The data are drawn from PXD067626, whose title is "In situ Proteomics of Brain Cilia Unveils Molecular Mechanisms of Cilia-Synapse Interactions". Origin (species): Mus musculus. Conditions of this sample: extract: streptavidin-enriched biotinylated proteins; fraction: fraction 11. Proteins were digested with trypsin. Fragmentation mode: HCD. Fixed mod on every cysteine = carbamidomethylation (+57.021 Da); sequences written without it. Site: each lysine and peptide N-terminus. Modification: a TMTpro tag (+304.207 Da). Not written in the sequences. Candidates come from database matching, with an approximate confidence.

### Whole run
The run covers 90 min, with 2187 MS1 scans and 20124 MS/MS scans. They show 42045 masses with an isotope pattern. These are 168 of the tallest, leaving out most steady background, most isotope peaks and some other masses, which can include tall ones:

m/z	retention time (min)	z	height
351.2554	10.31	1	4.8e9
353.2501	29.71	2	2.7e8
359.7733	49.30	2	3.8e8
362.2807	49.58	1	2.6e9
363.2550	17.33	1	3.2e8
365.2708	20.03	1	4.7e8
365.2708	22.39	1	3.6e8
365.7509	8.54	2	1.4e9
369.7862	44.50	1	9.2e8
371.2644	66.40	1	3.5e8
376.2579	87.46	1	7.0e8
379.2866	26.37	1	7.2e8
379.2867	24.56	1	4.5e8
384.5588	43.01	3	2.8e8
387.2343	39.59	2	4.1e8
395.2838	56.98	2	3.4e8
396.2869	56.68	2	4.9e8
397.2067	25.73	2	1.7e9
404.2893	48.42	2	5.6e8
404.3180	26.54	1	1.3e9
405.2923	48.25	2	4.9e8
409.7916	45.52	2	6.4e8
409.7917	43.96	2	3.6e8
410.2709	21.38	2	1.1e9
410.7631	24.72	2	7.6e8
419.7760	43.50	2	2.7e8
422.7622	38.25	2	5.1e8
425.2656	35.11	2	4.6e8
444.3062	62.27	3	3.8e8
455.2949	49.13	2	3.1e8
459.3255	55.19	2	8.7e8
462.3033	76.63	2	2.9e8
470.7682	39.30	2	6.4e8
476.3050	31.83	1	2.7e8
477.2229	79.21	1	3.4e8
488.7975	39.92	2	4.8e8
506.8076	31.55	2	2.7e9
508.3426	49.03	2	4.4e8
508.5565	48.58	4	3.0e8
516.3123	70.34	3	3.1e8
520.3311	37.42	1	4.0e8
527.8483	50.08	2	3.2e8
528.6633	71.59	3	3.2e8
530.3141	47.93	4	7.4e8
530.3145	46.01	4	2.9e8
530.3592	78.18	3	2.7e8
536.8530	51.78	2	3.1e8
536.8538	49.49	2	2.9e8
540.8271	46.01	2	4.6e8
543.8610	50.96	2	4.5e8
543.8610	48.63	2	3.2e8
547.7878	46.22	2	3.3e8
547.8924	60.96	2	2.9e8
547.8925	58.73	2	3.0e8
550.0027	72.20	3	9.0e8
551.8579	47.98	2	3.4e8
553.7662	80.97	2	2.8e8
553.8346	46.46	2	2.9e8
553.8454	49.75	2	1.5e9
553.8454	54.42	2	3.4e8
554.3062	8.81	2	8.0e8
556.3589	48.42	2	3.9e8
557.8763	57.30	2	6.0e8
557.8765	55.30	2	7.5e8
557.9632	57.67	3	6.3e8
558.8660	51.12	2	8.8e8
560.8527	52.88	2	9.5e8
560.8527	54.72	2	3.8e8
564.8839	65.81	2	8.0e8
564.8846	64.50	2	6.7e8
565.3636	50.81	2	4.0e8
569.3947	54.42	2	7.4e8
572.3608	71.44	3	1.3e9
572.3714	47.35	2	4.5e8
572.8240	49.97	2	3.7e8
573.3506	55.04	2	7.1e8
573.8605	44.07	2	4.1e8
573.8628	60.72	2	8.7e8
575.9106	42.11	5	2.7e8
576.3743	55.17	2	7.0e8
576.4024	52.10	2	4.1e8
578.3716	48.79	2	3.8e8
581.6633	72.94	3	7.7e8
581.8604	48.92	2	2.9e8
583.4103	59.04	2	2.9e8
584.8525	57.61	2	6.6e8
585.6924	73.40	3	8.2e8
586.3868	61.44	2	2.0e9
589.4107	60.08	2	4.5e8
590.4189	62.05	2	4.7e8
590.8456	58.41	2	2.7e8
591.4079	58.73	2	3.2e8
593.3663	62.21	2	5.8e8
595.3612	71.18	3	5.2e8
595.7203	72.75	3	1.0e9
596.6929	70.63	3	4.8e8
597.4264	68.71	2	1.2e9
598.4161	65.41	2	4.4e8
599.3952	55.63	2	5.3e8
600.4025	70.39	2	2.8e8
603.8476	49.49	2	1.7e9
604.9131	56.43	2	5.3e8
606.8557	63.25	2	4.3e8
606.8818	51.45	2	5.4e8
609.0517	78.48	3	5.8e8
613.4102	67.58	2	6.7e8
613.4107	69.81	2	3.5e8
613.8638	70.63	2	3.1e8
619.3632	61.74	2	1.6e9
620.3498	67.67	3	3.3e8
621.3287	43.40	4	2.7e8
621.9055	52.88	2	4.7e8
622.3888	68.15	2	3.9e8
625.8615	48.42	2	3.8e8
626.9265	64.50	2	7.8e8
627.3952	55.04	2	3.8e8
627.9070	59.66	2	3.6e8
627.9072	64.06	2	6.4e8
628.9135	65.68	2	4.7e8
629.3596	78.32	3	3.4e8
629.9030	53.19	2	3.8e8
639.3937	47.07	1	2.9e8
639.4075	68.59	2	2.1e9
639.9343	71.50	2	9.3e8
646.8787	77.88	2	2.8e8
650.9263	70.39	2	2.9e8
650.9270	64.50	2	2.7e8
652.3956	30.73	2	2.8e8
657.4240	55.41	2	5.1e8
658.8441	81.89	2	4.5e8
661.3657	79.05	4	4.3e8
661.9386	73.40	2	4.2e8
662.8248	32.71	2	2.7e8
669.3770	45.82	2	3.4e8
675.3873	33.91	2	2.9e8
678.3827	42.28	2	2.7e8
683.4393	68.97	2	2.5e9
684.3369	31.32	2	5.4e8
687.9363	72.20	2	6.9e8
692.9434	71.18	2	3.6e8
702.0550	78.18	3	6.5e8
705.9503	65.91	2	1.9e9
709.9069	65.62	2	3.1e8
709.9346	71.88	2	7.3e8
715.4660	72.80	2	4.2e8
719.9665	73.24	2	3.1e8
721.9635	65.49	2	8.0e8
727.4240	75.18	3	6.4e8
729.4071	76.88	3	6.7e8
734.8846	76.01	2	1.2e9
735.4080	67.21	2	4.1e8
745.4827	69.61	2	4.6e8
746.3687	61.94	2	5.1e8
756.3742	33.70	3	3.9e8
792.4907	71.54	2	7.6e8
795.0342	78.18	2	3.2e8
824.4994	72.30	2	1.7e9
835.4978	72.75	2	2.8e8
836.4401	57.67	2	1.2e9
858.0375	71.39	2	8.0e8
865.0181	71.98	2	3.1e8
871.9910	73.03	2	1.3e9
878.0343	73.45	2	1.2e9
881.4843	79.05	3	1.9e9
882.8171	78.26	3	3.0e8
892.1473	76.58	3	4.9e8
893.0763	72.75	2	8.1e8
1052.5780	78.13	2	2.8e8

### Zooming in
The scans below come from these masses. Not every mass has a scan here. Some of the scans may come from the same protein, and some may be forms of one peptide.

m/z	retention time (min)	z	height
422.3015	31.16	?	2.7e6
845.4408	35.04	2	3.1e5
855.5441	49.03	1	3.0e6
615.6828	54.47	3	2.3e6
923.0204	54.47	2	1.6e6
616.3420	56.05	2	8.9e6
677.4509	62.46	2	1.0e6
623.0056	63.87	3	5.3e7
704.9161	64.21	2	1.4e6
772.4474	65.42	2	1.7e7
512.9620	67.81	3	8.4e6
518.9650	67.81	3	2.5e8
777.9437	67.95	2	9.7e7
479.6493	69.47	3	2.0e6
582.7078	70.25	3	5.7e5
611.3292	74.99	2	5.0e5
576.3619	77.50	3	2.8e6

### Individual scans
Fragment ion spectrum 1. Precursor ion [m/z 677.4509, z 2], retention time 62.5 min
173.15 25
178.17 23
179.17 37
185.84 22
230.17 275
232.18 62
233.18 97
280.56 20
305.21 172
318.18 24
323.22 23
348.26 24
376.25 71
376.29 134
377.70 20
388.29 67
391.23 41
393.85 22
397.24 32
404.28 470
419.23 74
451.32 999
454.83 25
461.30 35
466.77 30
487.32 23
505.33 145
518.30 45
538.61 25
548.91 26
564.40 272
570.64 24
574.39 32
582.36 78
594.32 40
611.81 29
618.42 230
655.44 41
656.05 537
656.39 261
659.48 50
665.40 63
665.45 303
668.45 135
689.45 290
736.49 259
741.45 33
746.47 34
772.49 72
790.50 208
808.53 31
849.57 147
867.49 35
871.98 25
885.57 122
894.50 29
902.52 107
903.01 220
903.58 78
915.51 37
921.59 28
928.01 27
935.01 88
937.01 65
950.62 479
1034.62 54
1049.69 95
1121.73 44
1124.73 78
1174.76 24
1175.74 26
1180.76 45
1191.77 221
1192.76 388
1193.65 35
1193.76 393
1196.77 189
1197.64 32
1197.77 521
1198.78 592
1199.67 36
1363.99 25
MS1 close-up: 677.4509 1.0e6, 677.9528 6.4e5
Candidate peptides:
  VTLATLK [90%]
Marked peaks: tag ion 305.21, a1 376.29, b1 404.28, y1 451.32, b2-18 487.32, b2 505.33, y2 564.40, b3 618.42, y3 665.45, prec-18^2 668.45, b4 689.45, y4 736.49, b5-18 772.49, b5 790.50, y5 849.57, b6-18 885.57, b6 903.58, y6 950.62

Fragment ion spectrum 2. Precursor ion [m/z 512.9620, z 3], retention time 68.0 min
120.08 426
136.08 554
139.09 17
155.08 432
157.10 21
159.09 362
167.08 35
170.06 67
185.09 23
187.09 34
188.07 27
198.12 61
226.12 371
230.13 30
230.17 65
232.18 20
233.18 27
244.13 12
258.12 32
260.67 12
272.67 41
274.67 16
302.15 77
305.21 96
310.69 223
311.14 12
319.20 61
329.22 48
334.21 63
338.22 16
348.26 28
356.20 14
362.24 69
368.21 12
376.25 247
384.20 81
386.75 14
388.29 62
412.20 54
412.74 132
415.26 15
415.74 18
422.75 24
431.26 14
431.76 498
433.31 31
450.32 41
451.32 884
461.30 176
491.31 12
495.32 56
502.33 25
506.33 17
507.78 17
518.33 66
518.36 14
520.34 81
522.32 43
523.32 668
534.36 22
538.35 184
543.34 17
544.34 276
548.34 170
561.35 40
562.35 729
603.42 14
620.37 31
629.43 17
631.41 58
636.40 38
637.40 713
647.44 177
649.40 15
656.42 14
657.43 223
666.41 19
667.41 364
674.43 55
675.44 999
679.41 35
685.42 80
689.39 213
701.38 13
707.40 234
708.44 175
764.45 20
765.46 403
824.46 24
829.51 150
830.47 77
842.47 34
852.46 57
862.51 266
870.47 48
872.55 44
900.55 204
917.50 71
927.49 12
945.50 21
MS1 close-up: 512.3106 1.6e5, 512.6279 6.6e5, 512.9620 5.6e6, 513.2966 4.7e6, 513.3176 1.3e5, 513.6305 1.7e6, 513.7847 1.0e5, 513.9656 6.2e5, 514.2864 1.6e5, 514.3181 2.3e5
Candidate peptides:
  AFPSYFS(-h2o)K [85%]
  anything else [15%]
Marked peaks: imm. F 120.08, imm. Y 136.08, y2^2 260.67, tag ion 305.21, y3^2 334.21, a1 348.26, b1 376.25, y4^2 415.74, y1-18 433.31, y1 451.32, a2 495.32, y2-18 502.33, y6^2 507.78, y2 520.34, b2 523.32, b3 620.37, y3-18 649.40, y3 667.41, a4 679.41, b4-18 689.39, b4 707.40, y4 830.47, a5 842.47, b5-18 852.46, b5 870.47, y5 917.50

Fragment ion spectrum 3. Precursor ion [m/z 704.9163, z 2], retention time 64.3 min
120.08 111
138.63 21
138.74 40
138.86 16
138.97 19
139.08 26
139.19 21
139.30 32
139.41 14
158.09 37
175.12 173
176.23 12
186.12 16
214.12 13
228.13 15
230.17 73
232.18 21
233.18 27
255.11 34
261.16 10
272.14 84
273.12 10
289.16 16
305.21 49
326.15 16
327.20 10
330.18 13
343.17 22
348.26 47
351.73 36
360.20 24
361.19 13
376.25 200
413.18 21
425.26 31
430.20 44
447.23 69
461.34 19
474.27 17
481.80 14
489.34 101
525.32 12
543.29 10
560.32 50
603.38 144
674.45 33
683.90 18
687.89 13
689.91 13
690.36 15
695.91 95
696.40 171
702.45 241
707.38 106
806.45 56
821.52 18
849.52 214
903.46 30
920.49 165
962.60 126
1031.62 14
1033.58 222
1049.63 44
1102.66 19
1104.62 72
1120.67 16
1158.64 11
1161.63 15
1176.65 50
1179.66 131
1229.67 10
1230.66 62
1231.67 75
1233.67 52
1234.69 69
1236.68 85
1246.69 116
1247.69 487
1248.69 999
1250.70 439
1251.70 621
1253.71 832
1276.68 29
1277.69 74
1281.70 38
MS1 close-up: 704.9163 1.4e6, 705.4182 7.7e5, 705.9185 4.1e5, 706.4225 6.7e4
Candidate peptides:
  AINVFISANR [99%]
Marked peaks: imm. F 120.08, y1-17 158.09, y1 175.12, internal SAN-18 255.11, y2-17 272.14, internal SAN 273.12, y2 289.16, tag ion 305.21, internal INV 327.20, y3-17 343.17, a1 348.26, y3 360.20, internal NVF 361.19, b1 376.25, y4-17 430.20, y4 447.23, a2 461.34, internal INVF 474.27, b2 489.34, y5-17 543.29, y5 560.32, b3 603.38, a4 674.45, y6-17 690.36, prec-18^2 695.91, prec-17^2 696.40, b4 702.45, y6 707.38, y7 806.45, a5 821.52, b5 849.52, y8-17 903.46, y8 920.49, b6 962.60, b7-18 1031.62, y9 1033.58, b7 1049.63, b8-18 1102.66, b8 1120.67

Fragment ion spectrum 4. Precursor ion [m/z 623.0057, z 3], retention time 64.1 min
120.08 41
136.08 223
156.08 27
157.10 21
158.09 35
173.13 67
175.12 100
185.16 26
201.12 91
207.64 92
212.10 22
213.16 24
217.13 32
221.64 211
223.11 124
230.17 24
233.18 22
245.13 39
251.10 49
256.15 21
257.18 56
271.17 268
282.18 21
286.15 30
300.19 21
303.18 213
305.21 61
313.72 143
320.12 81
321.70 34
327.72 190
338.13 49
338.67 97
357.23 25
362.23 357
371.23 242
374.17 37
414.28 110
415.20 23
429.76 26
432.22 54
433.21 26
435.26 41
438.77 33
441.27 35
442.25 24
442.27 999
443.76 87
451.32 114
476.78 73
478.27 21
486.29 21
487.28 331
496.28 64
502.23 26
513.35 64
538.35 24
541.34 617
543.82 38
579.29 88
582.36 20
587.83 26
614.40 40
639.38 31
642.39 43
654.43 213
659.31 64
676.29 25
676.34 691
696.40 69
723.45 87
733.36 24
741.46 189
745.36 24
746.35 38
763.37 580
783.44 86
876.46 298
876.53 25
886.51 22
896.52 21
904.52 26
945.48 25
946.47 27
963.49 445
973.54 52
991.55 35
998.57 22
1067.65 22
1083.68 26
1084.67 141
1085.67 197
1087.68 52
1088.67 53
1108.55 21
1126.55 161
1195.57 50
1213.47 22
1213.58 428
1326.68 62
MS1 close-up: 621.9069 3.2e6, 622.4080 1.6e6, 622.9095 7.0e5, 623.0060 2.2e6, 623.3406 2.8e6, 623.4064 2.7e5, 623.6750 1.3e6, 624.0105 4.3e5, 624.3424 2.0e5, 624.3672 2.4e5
Candidate peptides:
  HVISYSLSPFEQR [99%]
Marked peaks: imm. F 120.08, imm. Y 136.08, y1-17 158.09, internal IS-28 173.13, y1 175.12, internal VI-28 185.16, internal IS 201.12, internal VI 213.16, internal PF-28 217.13, b1^2 221.64, internal SY-28 223.11, internal PF 245.13, internal SY 251.10, b2^2 271.17, internal VIS-18 282.18, y2-17 286.15, internal VIS 300.19, y2 303.18, tag ion 305.21, internal SYS-18 320.12, b3^2 327.72, internal SYS 338.13, y5^2 338.67, b4-18^2 362.23, b4^2 371.23, internal PFE 374.17, a1 414.28, y3-17 415.20, y3 432.22, b1 442.27, b5-18^2 443.76, b6-18^2 487.28, b6^2 496.28, internal PFEQ 502.23, a2 513.35, b2 541.34, b7-18^2 543.82, y4 579.29, b3 654.43, y5-17 659.31, y5 676.34, b4-18 723.45, b4 741.46, y6-18 745.36, y6-17 746.35, y6 763.37, y7 876.46, a5 876.53, b5-18 886.51, b5 904.52, y8-18 945.48, y8-18+i 946.47, y8 963.49, b6-18 973.54, b6 991.55, y9-18 1108.55, y9 1126.55, y10-18 1195.57, y10 1213.58, y11 1326.68

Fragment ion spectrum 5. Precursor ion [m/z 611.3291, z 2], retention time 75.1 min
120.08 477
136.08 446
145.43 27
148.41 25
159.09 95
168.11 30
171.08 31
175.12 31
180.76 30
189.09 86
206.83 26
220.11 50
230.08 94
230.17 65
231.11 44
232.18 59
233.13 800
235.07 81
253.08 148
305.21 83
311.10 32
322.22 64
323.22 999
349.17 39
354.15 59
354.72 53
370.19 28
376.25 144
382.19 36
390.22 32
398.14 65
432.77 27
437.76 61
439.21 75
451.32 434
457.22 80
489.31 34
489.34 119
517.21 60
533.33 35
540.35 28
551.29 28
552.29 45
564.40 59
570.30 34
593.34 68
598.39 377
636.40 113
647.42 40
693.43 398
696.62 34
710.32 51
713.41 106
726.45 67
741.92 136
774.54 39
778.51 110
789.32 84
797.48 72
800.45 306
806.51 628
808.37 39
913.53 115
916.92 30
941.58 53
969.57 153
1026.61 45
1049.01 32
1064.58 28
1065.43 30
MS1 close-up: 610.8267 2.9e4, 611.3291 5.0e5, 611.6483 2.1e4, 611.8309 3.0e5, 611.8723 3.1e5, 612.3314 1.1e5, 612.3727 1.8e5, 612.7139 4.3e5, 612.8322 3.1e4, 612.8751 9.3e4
Candidate peptides:
  ALFGLYM(ox)S [99%]
Marked peaks: imm. F 120.08, imm. Y 136.08, y2-64 189.09, y2-18 235.07, y2 253.08, tag ion 305.21, b1 376.25, y3-18 398.14, b2 489.34, b3 636.40, b4 693.43, a5 778.51, b5 806.51, a6 941.58, b6 969.57

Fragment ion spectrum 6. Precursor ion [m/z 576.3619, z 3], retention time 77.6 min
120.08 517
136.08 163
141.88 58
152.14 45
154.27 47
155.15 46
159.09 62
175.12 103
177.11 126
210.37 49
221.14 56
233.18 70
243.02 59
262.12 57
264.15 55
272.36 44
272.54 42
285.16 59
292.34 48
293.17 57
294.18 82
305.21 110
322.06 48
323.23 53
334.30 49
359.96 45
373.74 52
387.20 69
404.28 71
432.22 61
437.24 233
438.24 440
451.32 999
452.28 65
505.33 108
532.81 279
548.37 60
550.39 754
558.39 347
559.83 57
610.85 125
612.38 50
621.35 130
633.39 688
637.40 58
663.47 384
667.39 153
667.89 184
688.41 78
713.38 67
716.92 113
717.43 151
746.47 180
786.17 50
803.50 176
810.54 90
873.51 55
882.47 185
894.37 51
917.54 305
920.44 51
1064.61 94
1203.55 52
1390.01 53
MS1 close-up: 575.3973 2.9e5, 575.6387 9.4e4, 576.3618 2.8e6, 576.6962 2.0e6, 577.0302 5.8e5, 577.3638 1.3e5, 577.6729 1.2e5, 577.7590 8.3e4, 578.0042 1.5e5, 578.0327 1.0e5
Candidate peptides:
  SLQIGNFLVK [99%]
Marked peaks: imm. F 120.08, internal NF 262.12, internal IGN 285.16, tag ion 305.21, internal IGNF 432.22, y1 451.32, b2 505.33, y2 550.39, b3 633.39, y3 663.47, b4 746.47, b5 803.50, y4 810.54, b6 917.54, b7 1064.61

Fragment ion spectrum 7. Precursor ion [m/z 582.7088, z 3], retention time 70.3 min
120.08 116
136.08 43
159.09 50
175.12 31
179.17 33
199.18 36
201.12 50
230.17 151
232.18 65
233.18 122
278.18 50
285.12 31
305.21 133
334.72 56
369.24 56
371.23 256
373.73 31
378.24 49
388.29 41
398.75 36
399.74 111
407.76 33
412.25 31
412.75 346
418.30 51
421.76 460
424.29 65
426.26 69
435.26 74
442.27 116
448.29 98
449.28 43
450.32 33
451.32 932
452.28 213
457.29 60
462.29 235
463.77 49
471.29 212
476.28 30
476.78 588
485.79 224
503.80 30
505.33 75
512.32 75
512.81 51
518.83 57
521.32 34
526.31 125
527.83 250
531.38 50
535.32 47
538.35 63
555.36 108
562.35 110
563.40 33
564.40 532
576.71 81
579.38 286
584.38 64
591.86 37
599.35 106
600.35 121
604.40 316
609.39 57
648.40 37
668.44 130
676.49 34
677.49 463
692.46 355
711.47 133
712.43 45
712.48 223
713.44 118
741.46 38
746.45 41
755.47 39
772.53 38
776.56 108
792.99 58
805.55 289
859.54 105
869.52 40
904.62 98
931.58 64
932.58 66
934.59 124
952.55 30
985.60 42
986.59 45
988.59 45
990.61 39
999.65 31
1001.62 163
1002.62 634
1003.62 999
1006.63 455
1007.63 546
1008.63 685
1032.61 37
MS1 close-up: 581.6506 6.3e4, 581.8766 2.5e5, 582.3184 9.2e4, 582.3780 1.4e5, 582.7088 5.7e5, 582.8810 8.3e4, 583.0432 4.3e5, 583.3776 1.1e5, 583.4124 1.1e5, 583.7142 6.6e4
Candidate peptides:
  SLVHTVLLQK [98%]
Marked peaks: tag ion 305.21, b4^2 371.23, b5-18^2 412.75, b5^2 421.76, y1 451.32, b6-18^2 462.29, b6^2 471.29, b2 505.33, b7-18^2 518.83, b7^2 527.83, y2-17 562.35, prec-18^3 576.71, y2 579.38, b8^2 584.38, b3 604.40, b9^2 648.40, y3 692.46, b4 741.46, y4 805.55, y5 904.62

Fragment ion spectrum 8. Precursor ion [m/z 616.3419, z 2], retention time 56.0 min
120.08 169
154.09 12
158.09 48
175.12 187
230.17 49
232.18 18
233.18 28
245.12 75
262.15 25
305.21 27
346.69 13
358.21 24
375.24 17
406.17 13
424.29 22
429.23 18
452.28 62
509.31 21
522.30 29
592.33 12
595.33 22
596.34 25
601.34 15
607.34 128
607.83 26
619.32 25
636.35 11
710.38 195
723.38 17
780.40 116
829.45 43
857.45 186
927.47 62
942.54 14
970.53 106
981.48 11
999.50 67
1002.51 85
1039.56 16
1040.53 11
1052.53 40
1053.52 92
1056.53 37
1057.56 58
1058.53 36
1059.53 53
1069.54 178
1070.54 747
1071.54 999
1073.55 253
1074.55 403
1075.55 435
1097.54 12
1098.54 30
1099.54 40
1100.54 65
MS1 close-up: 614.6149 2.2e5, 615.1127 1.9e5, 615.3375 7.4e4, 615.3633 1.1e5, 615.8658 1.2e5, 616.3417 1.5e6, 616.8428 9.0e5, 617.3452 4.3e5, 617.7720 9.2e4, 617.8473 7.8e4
Candidate peptides:
  FGSNFLSR [99%]
Marked peaks: imm. F 120.08, y1-17 158.09, y1 175.12, y2-17 245.12, y2 262.15, tag ion 305.21, y3-17 358.21, y3 375.24, internal GSNF 406.17, a1 424.29, b1 452.28, b2 509.31, y4 522.30, b3 596.34, prec-18^2 607.34, prec-17^2 607.83, y5-17 619.32, y5 636.35, b4 710.38, y6 723.38, y7 780.40, a5 829.45, b5 857.45, a6 942.54, b6 970.53, b7-18 1039.56, b7-17 1040.53, b7 1057.56

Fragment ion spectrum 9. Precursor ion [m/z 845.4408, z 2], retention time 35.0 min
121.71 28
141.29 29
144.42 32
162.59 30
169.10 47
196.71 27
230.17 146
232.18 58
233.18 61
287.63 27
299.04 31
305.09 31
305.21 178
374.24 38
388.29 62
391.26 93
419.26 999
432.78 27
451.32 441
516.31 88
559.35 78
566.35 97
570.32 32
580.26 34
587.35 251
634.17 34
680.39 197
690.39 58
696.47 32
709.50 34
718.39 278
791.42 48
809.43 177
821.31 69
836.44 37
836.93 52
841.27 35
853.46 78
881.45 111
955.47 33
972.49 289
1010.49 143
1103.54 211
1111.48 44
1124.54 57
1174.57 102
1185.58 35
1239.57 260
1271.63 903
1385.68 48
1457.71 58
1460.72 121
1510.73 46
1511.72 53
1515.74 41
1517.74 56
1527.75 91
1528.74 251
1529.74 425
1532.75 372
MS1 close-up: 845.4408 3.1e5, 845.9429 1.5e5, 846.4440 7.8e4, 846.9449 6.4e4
Candidate peptides:
  NPAMYENDK [99%]
Marked peaks: internal PA 169.10, tag ion 305.21, a1 391.26, b1 419.26, y1 451.32, b2 516.31, a3 559.35, y2 566.35, b3-17 570.32, b3 587.35, y3 680.39, a4 690.39, b4 718.39, y4-18 791.42, y4 809.43, prec-18^2 836.44, prec-17^2 836.93, a5 853.46, b5 881.45, y5-17 955.47, y5 972.49, b6 1010.49, y6 1103.54, b7 1124.54, y7 1174.57, b8 1239.57, y8 1271.63

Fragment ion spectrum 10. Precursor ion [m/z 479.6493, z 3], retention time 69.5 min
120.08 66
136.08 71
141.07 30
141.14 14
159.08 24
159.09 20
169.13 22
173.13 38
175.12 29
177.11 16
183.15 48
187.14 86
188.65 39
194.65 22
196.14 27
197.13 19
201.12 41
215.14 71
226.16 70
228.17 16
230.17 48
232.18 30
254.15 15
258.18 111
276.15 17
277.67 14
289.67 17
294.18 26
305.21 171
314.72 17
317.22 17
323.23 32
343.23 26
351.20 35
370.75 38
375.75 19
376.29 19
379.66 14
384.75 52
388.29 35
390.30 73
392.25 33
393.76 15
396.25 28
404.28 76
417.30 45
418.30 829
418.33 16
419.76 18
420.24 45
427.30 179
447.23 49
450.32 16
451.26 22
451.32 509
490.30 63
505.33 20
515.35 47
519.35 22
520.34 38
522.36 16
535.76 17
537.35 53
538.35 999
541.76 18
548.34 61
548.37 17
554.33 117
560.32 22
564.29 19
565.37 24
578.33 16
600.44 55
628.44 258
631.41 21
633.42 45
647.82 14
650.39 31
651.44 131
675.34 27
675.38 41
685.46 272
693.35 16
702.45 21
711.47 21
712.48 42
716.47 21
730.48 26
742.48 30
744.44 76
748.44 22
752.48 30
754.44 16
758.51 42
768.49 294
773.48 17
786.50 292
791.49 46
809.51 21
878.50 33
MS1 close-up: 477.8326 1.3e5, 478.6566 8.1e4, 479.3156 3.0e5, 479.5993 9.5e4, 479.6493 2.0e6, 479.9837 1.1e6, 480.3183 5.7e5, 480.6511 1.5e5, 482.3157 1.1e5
Candidate peptides:
  LPLGTLSK [99%]
Marked peaks: internal GT-18 141.07, internal GT 159.08, internal LS-28 173.13, internal TL-28 187.14, internal TL-18 197.13, internal LS 201.12, internal TL 215.14, tag ion 305.21, y3-18^2 317.22, a1 390.30, y5-18^2 396.25, b1 418.30, y1 451.32, b2 515.35, y2-18 520.34, y2 538.35, a3 600.44, b3 628.44, y3-18 633.42, y3 651.44, b4 685.46, y4 752.48, a5 758.51, b5-18 768.49, b5 786.50, y5-18 791.49, y5 809.51

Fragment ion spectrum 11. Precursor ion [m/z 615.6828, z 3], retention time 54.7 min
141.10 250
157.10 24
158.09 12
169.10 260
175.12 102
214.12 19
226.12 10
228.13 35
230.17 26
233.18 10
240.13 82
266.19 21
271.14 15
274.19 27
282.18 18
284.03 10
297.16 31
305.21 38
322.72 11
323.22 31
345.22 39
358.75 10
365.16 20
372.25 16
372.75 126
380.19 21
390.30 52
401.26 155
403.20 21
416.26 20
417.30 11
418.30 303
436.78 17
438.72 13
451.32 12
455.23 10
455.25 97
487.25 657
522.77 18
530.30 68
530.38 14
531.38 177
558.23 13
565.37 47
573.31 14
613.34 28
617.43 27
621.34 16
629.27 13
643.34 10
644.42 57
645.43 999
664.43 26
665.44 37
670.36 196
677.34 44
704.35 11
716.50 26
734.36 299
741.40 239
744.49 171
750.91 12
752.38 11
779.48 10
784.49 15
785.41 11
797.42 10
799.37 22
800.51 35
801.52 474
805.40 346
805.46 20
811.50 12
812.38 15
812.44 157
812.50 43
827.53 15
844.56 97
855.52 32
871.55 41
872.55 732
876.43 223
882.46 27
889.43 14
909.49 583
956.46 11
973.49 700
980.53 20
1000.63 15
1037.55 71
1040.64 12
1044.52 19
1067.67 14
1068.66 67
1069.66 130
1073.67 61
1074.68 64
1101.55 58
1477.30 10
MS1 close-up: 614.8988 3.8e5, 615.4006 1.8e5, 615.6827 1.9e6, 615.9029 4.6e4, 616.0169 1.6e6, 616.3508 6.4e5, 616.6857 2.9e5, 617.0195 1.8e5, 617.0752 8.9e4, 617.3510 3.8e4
Candidate peptides:
  ILNVGAPAAGM(ox)NAAVR [99%]
Marked peaks: internal AP-28 141.10, internal VG 157.10, y1-17 158.09, internal AP 169.10, y1 175.12, internal NV 214.12, internal GAP 226.12, internal LN 228.13, internal APA 240.13, internal NVG 271.14, y2 274.19, internal GAPA 297.16, tag ion 305.21, y3 345.22, a1 390.30, y8^2 403.20, y4 416.26, b1 418.30, y9^2 438.72, y10-64^2 455.25, y10^2 487.25, y11^2 522.77, y5 530.30, b2 531.38, internal PAAGM(ox)N 558.23, y6-64 613.34, a3 617.43, b3 645.43, y7-64 670.36, y6 677.34, a4 716.50, y7 734.36, y8-64 741.40, b4 744.49, b5-17 784.49, b5 801.52, y8 805.40, y9-64 812.44, a6 844.56, b6-17 855.52, b6 872.55, y9 876.43, y10-64 909.49, y10-17 956.46, y10 973.49, y11-64 980.53, y12-64 1037.55, b8 1040.64, y11 1044.52, y12 1101.55

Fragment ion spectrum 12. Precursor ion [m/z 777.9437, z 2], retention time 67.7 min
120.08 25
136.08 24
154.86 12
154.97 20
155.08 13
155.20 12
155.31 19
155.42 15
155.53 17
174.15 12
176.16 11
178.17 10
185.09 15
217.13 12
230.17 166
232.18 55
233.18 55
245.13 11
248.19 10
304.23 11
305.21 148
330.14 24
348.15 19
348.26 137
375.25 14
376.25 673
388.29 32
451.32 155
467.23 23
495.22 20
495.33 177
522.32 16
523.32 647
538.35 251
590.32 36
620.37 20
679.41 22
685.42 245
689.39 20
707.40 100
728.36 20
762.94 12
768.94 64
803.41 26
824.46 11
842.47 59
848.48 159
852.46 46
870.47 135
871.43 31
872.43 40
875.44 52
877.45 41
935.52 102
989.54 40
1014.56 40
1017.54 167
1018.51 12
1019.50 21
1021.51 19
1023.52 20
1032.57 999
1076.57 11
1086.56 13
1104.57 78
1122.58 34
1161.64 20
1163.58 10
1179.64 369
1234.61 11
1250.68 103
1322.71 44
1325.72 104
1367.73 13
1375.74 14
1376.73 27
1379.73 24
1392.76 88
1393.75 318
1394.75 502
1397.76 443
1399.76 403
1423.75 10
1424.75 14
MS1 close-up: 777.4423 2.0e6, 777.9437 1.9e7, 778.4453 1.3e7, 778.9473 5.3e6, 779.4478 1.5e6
Relative to scan 2, the neutral mass is about 18.01 Da heavier. Recurring here: that scan's b1, b2, b3, b4, b5 and y1. Shifted by that mass: that scan's y2 to 538.35, y3 to 685.42, y4 to 848.48, y5 to 935.52.
Candidate peptides:
  AFPSYFSK [99%]
Marked peaks: imm. F 120.08, imm. Y 136.08, internal PS 185.09, internal FP-28 217.13, internal FP 245.13, tag ion 305.21, internal PSY-18 330.14, internal PSY 348.15, a1 348.26, b1 376.25, y1 451.32, internal FPSY 495.22, a2 495.33, b2 523.32, y2 538.35, y7^2 590.32, b3 620.37, a4 679.41, y3 685.42, b4-18 689.39, b4 707.40, prec-18^2 768.94, a5 842.47, y4 848.48, b5-18 852.46, b5 870.47, y5 935.52, a6 989.54, y6-18 1014.56, b6 1017.54, y6 1032.57, a7 1076.57, b7-18 1086.56, b7 1104.57, y7 1179.64

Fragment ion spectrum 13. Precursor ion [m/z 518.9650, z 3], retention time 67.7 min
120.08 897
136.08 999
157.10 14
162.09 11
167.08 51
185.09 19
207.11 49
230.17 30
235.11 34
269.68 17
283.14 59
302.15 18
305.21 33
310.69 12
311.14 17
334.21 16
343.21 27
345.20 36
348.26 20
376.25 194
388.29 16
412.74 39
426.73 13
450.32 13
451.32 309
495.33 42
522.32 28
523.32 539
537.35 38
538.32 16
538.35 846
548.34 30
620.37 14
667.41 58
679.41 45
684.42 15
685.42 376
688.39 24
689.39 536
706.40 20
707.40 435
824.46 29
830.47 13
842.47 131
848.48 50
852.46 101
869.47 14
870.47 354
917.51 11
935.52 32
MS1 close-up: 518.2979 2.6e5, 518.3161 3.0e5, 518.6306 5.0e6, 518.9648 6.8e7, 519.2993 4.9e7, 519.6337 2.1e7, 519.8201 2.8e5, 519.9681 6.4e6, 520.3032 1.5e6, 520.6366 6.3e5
The same neutral mass as scan 12, in a different charge state and at about the same time. Recurring here: scan 12's b3, b4, b5, y1, y2, y3, y4 and y5.
Candidate peptides:
  AFPSYFSK [99%]
Marked peaks: imm. F 120.08, imm. Y 136.08, internal PS-28 157.10, internal PS-18 167.08, internal PS 185.09, internal FS-28 207.11, internal FS 235.11, y2^2 269.68, internal YF-28 283.14, tag ion 305.21, internal YF 311.14, y3-18^2 334.21, y3^2 343.21, a1 348.26, b1 376.25, y1 451.32, a2 495.33, b2 523.32, y2 538.35, b3 620.37, y3-18 667.41, a4 679.41, y3 685.42, b4-18 689.39, b4 707.40, y4-18 830.47, a5 842.47, y4 848.48, b5-18 852.46, b5 870.47, y5-18 917.51, y5 935.52

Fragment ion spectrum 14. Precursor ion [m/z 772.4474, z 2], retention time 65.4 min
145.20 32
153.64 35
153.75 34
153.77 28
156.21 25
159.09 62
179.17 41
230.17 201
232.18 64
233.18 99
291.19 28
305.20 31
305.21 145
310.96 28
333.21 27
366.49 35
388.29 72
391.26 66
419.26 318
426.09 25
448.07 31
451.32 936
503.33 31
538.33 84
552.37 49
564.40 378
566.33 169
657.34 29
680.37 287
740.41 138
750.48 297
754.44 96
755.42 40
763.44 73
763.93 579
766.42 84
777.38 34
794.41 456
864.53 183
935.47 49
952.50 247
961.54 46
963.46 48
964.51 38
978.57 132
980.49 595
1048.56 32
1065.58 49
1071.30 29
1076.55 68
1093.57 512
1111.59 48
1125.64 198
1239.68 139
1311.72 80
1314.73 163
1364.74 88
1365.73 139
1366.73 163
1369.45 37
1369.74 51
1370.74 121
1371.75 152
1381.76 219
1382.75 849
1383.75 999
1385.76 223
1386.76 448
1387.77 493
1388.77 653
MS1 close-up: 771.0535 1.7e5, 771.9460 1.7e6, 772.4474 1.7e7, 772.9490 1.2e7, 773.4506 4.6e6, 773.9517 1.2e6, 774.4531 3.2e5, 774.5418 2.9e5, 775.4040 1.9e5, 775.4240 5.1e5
Candidate peptides:
  NFNNWIK [99%]
Marked peaks: imm. W 159.09, tag ion 305.21, a1 391.26, b1 419.26, y1 451.32, a2 538.33, y2 564.40, b2 566.33, b3 680.37, y3 750.48, prec-18^2 763.44, prec-17^2 763.93, a4 766.42, b4-17 777.38, b4 794.41, y4 864.53, a5 952.50, y5-17 961.54, b5-17 963.46, y5 978.57, b5 980.49, a6 1065.58, b6-17 1076.55, b6 1093.57, y6 1125.64

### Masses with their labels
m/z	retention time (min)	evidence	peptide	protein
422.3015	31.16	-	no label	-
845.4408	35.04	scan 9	NPAMYENDK	Uqcrq
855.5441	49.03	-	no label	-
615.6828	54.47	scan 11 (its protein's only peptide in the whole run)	ILNVGAPAAGM(ox)NAAVR	Pfkl (rests on one peptide)
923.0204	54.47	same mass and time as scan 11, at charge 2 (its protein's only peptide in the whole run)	ILNVGAPAAGM(ox)NAAVR	Pfkl (rests on one peptide)
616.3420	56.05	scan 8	FGSNFLSR	Asap1
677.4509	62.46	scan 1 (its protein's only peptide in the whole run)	VTLATLK	Npm1 (rests on one peptide)
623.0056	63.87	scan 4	HVISYSLSPFEQR	Uqcrq
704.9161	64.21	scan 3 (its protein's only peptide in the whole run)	AINVFISANR	Pdcd10 (rests on one peptide)
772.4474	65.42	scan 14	NFNNWIK	Rnmt
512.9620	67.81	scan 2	AFPSYFS(-h2o)K	Uqcrq
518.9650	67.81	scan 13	AFPSYFSK	Uqcrq
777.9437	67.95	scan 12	AFPSYFSK	Uqcrq
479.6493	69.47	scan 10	LPLGTLSK	Rnmt
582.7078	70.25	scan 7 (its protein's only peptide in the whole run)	SLVHTVLLQK	Fbxl18 (rests on one peptide)
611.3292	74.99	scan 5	ALFGLYM(ox)S	Emc2
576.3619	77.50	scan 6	SLQIGNFLVK	Hars1

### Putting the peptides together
- Scans 2, 4, 9, 12 and 13: 3 peptides of Cytochrome b-c1 complex subunit 8 (Uqcrq, Q9CQ69). These scans cover residues 13-33 and 74-82 of its 82 residues.
- Scans 10 and 14: 2 peptides of mRNA cap guanine-N(7) methyltransferase (Rnmt, Q9D0L8). These scans cover residues 163-169 and 440-447 of its 465 residues.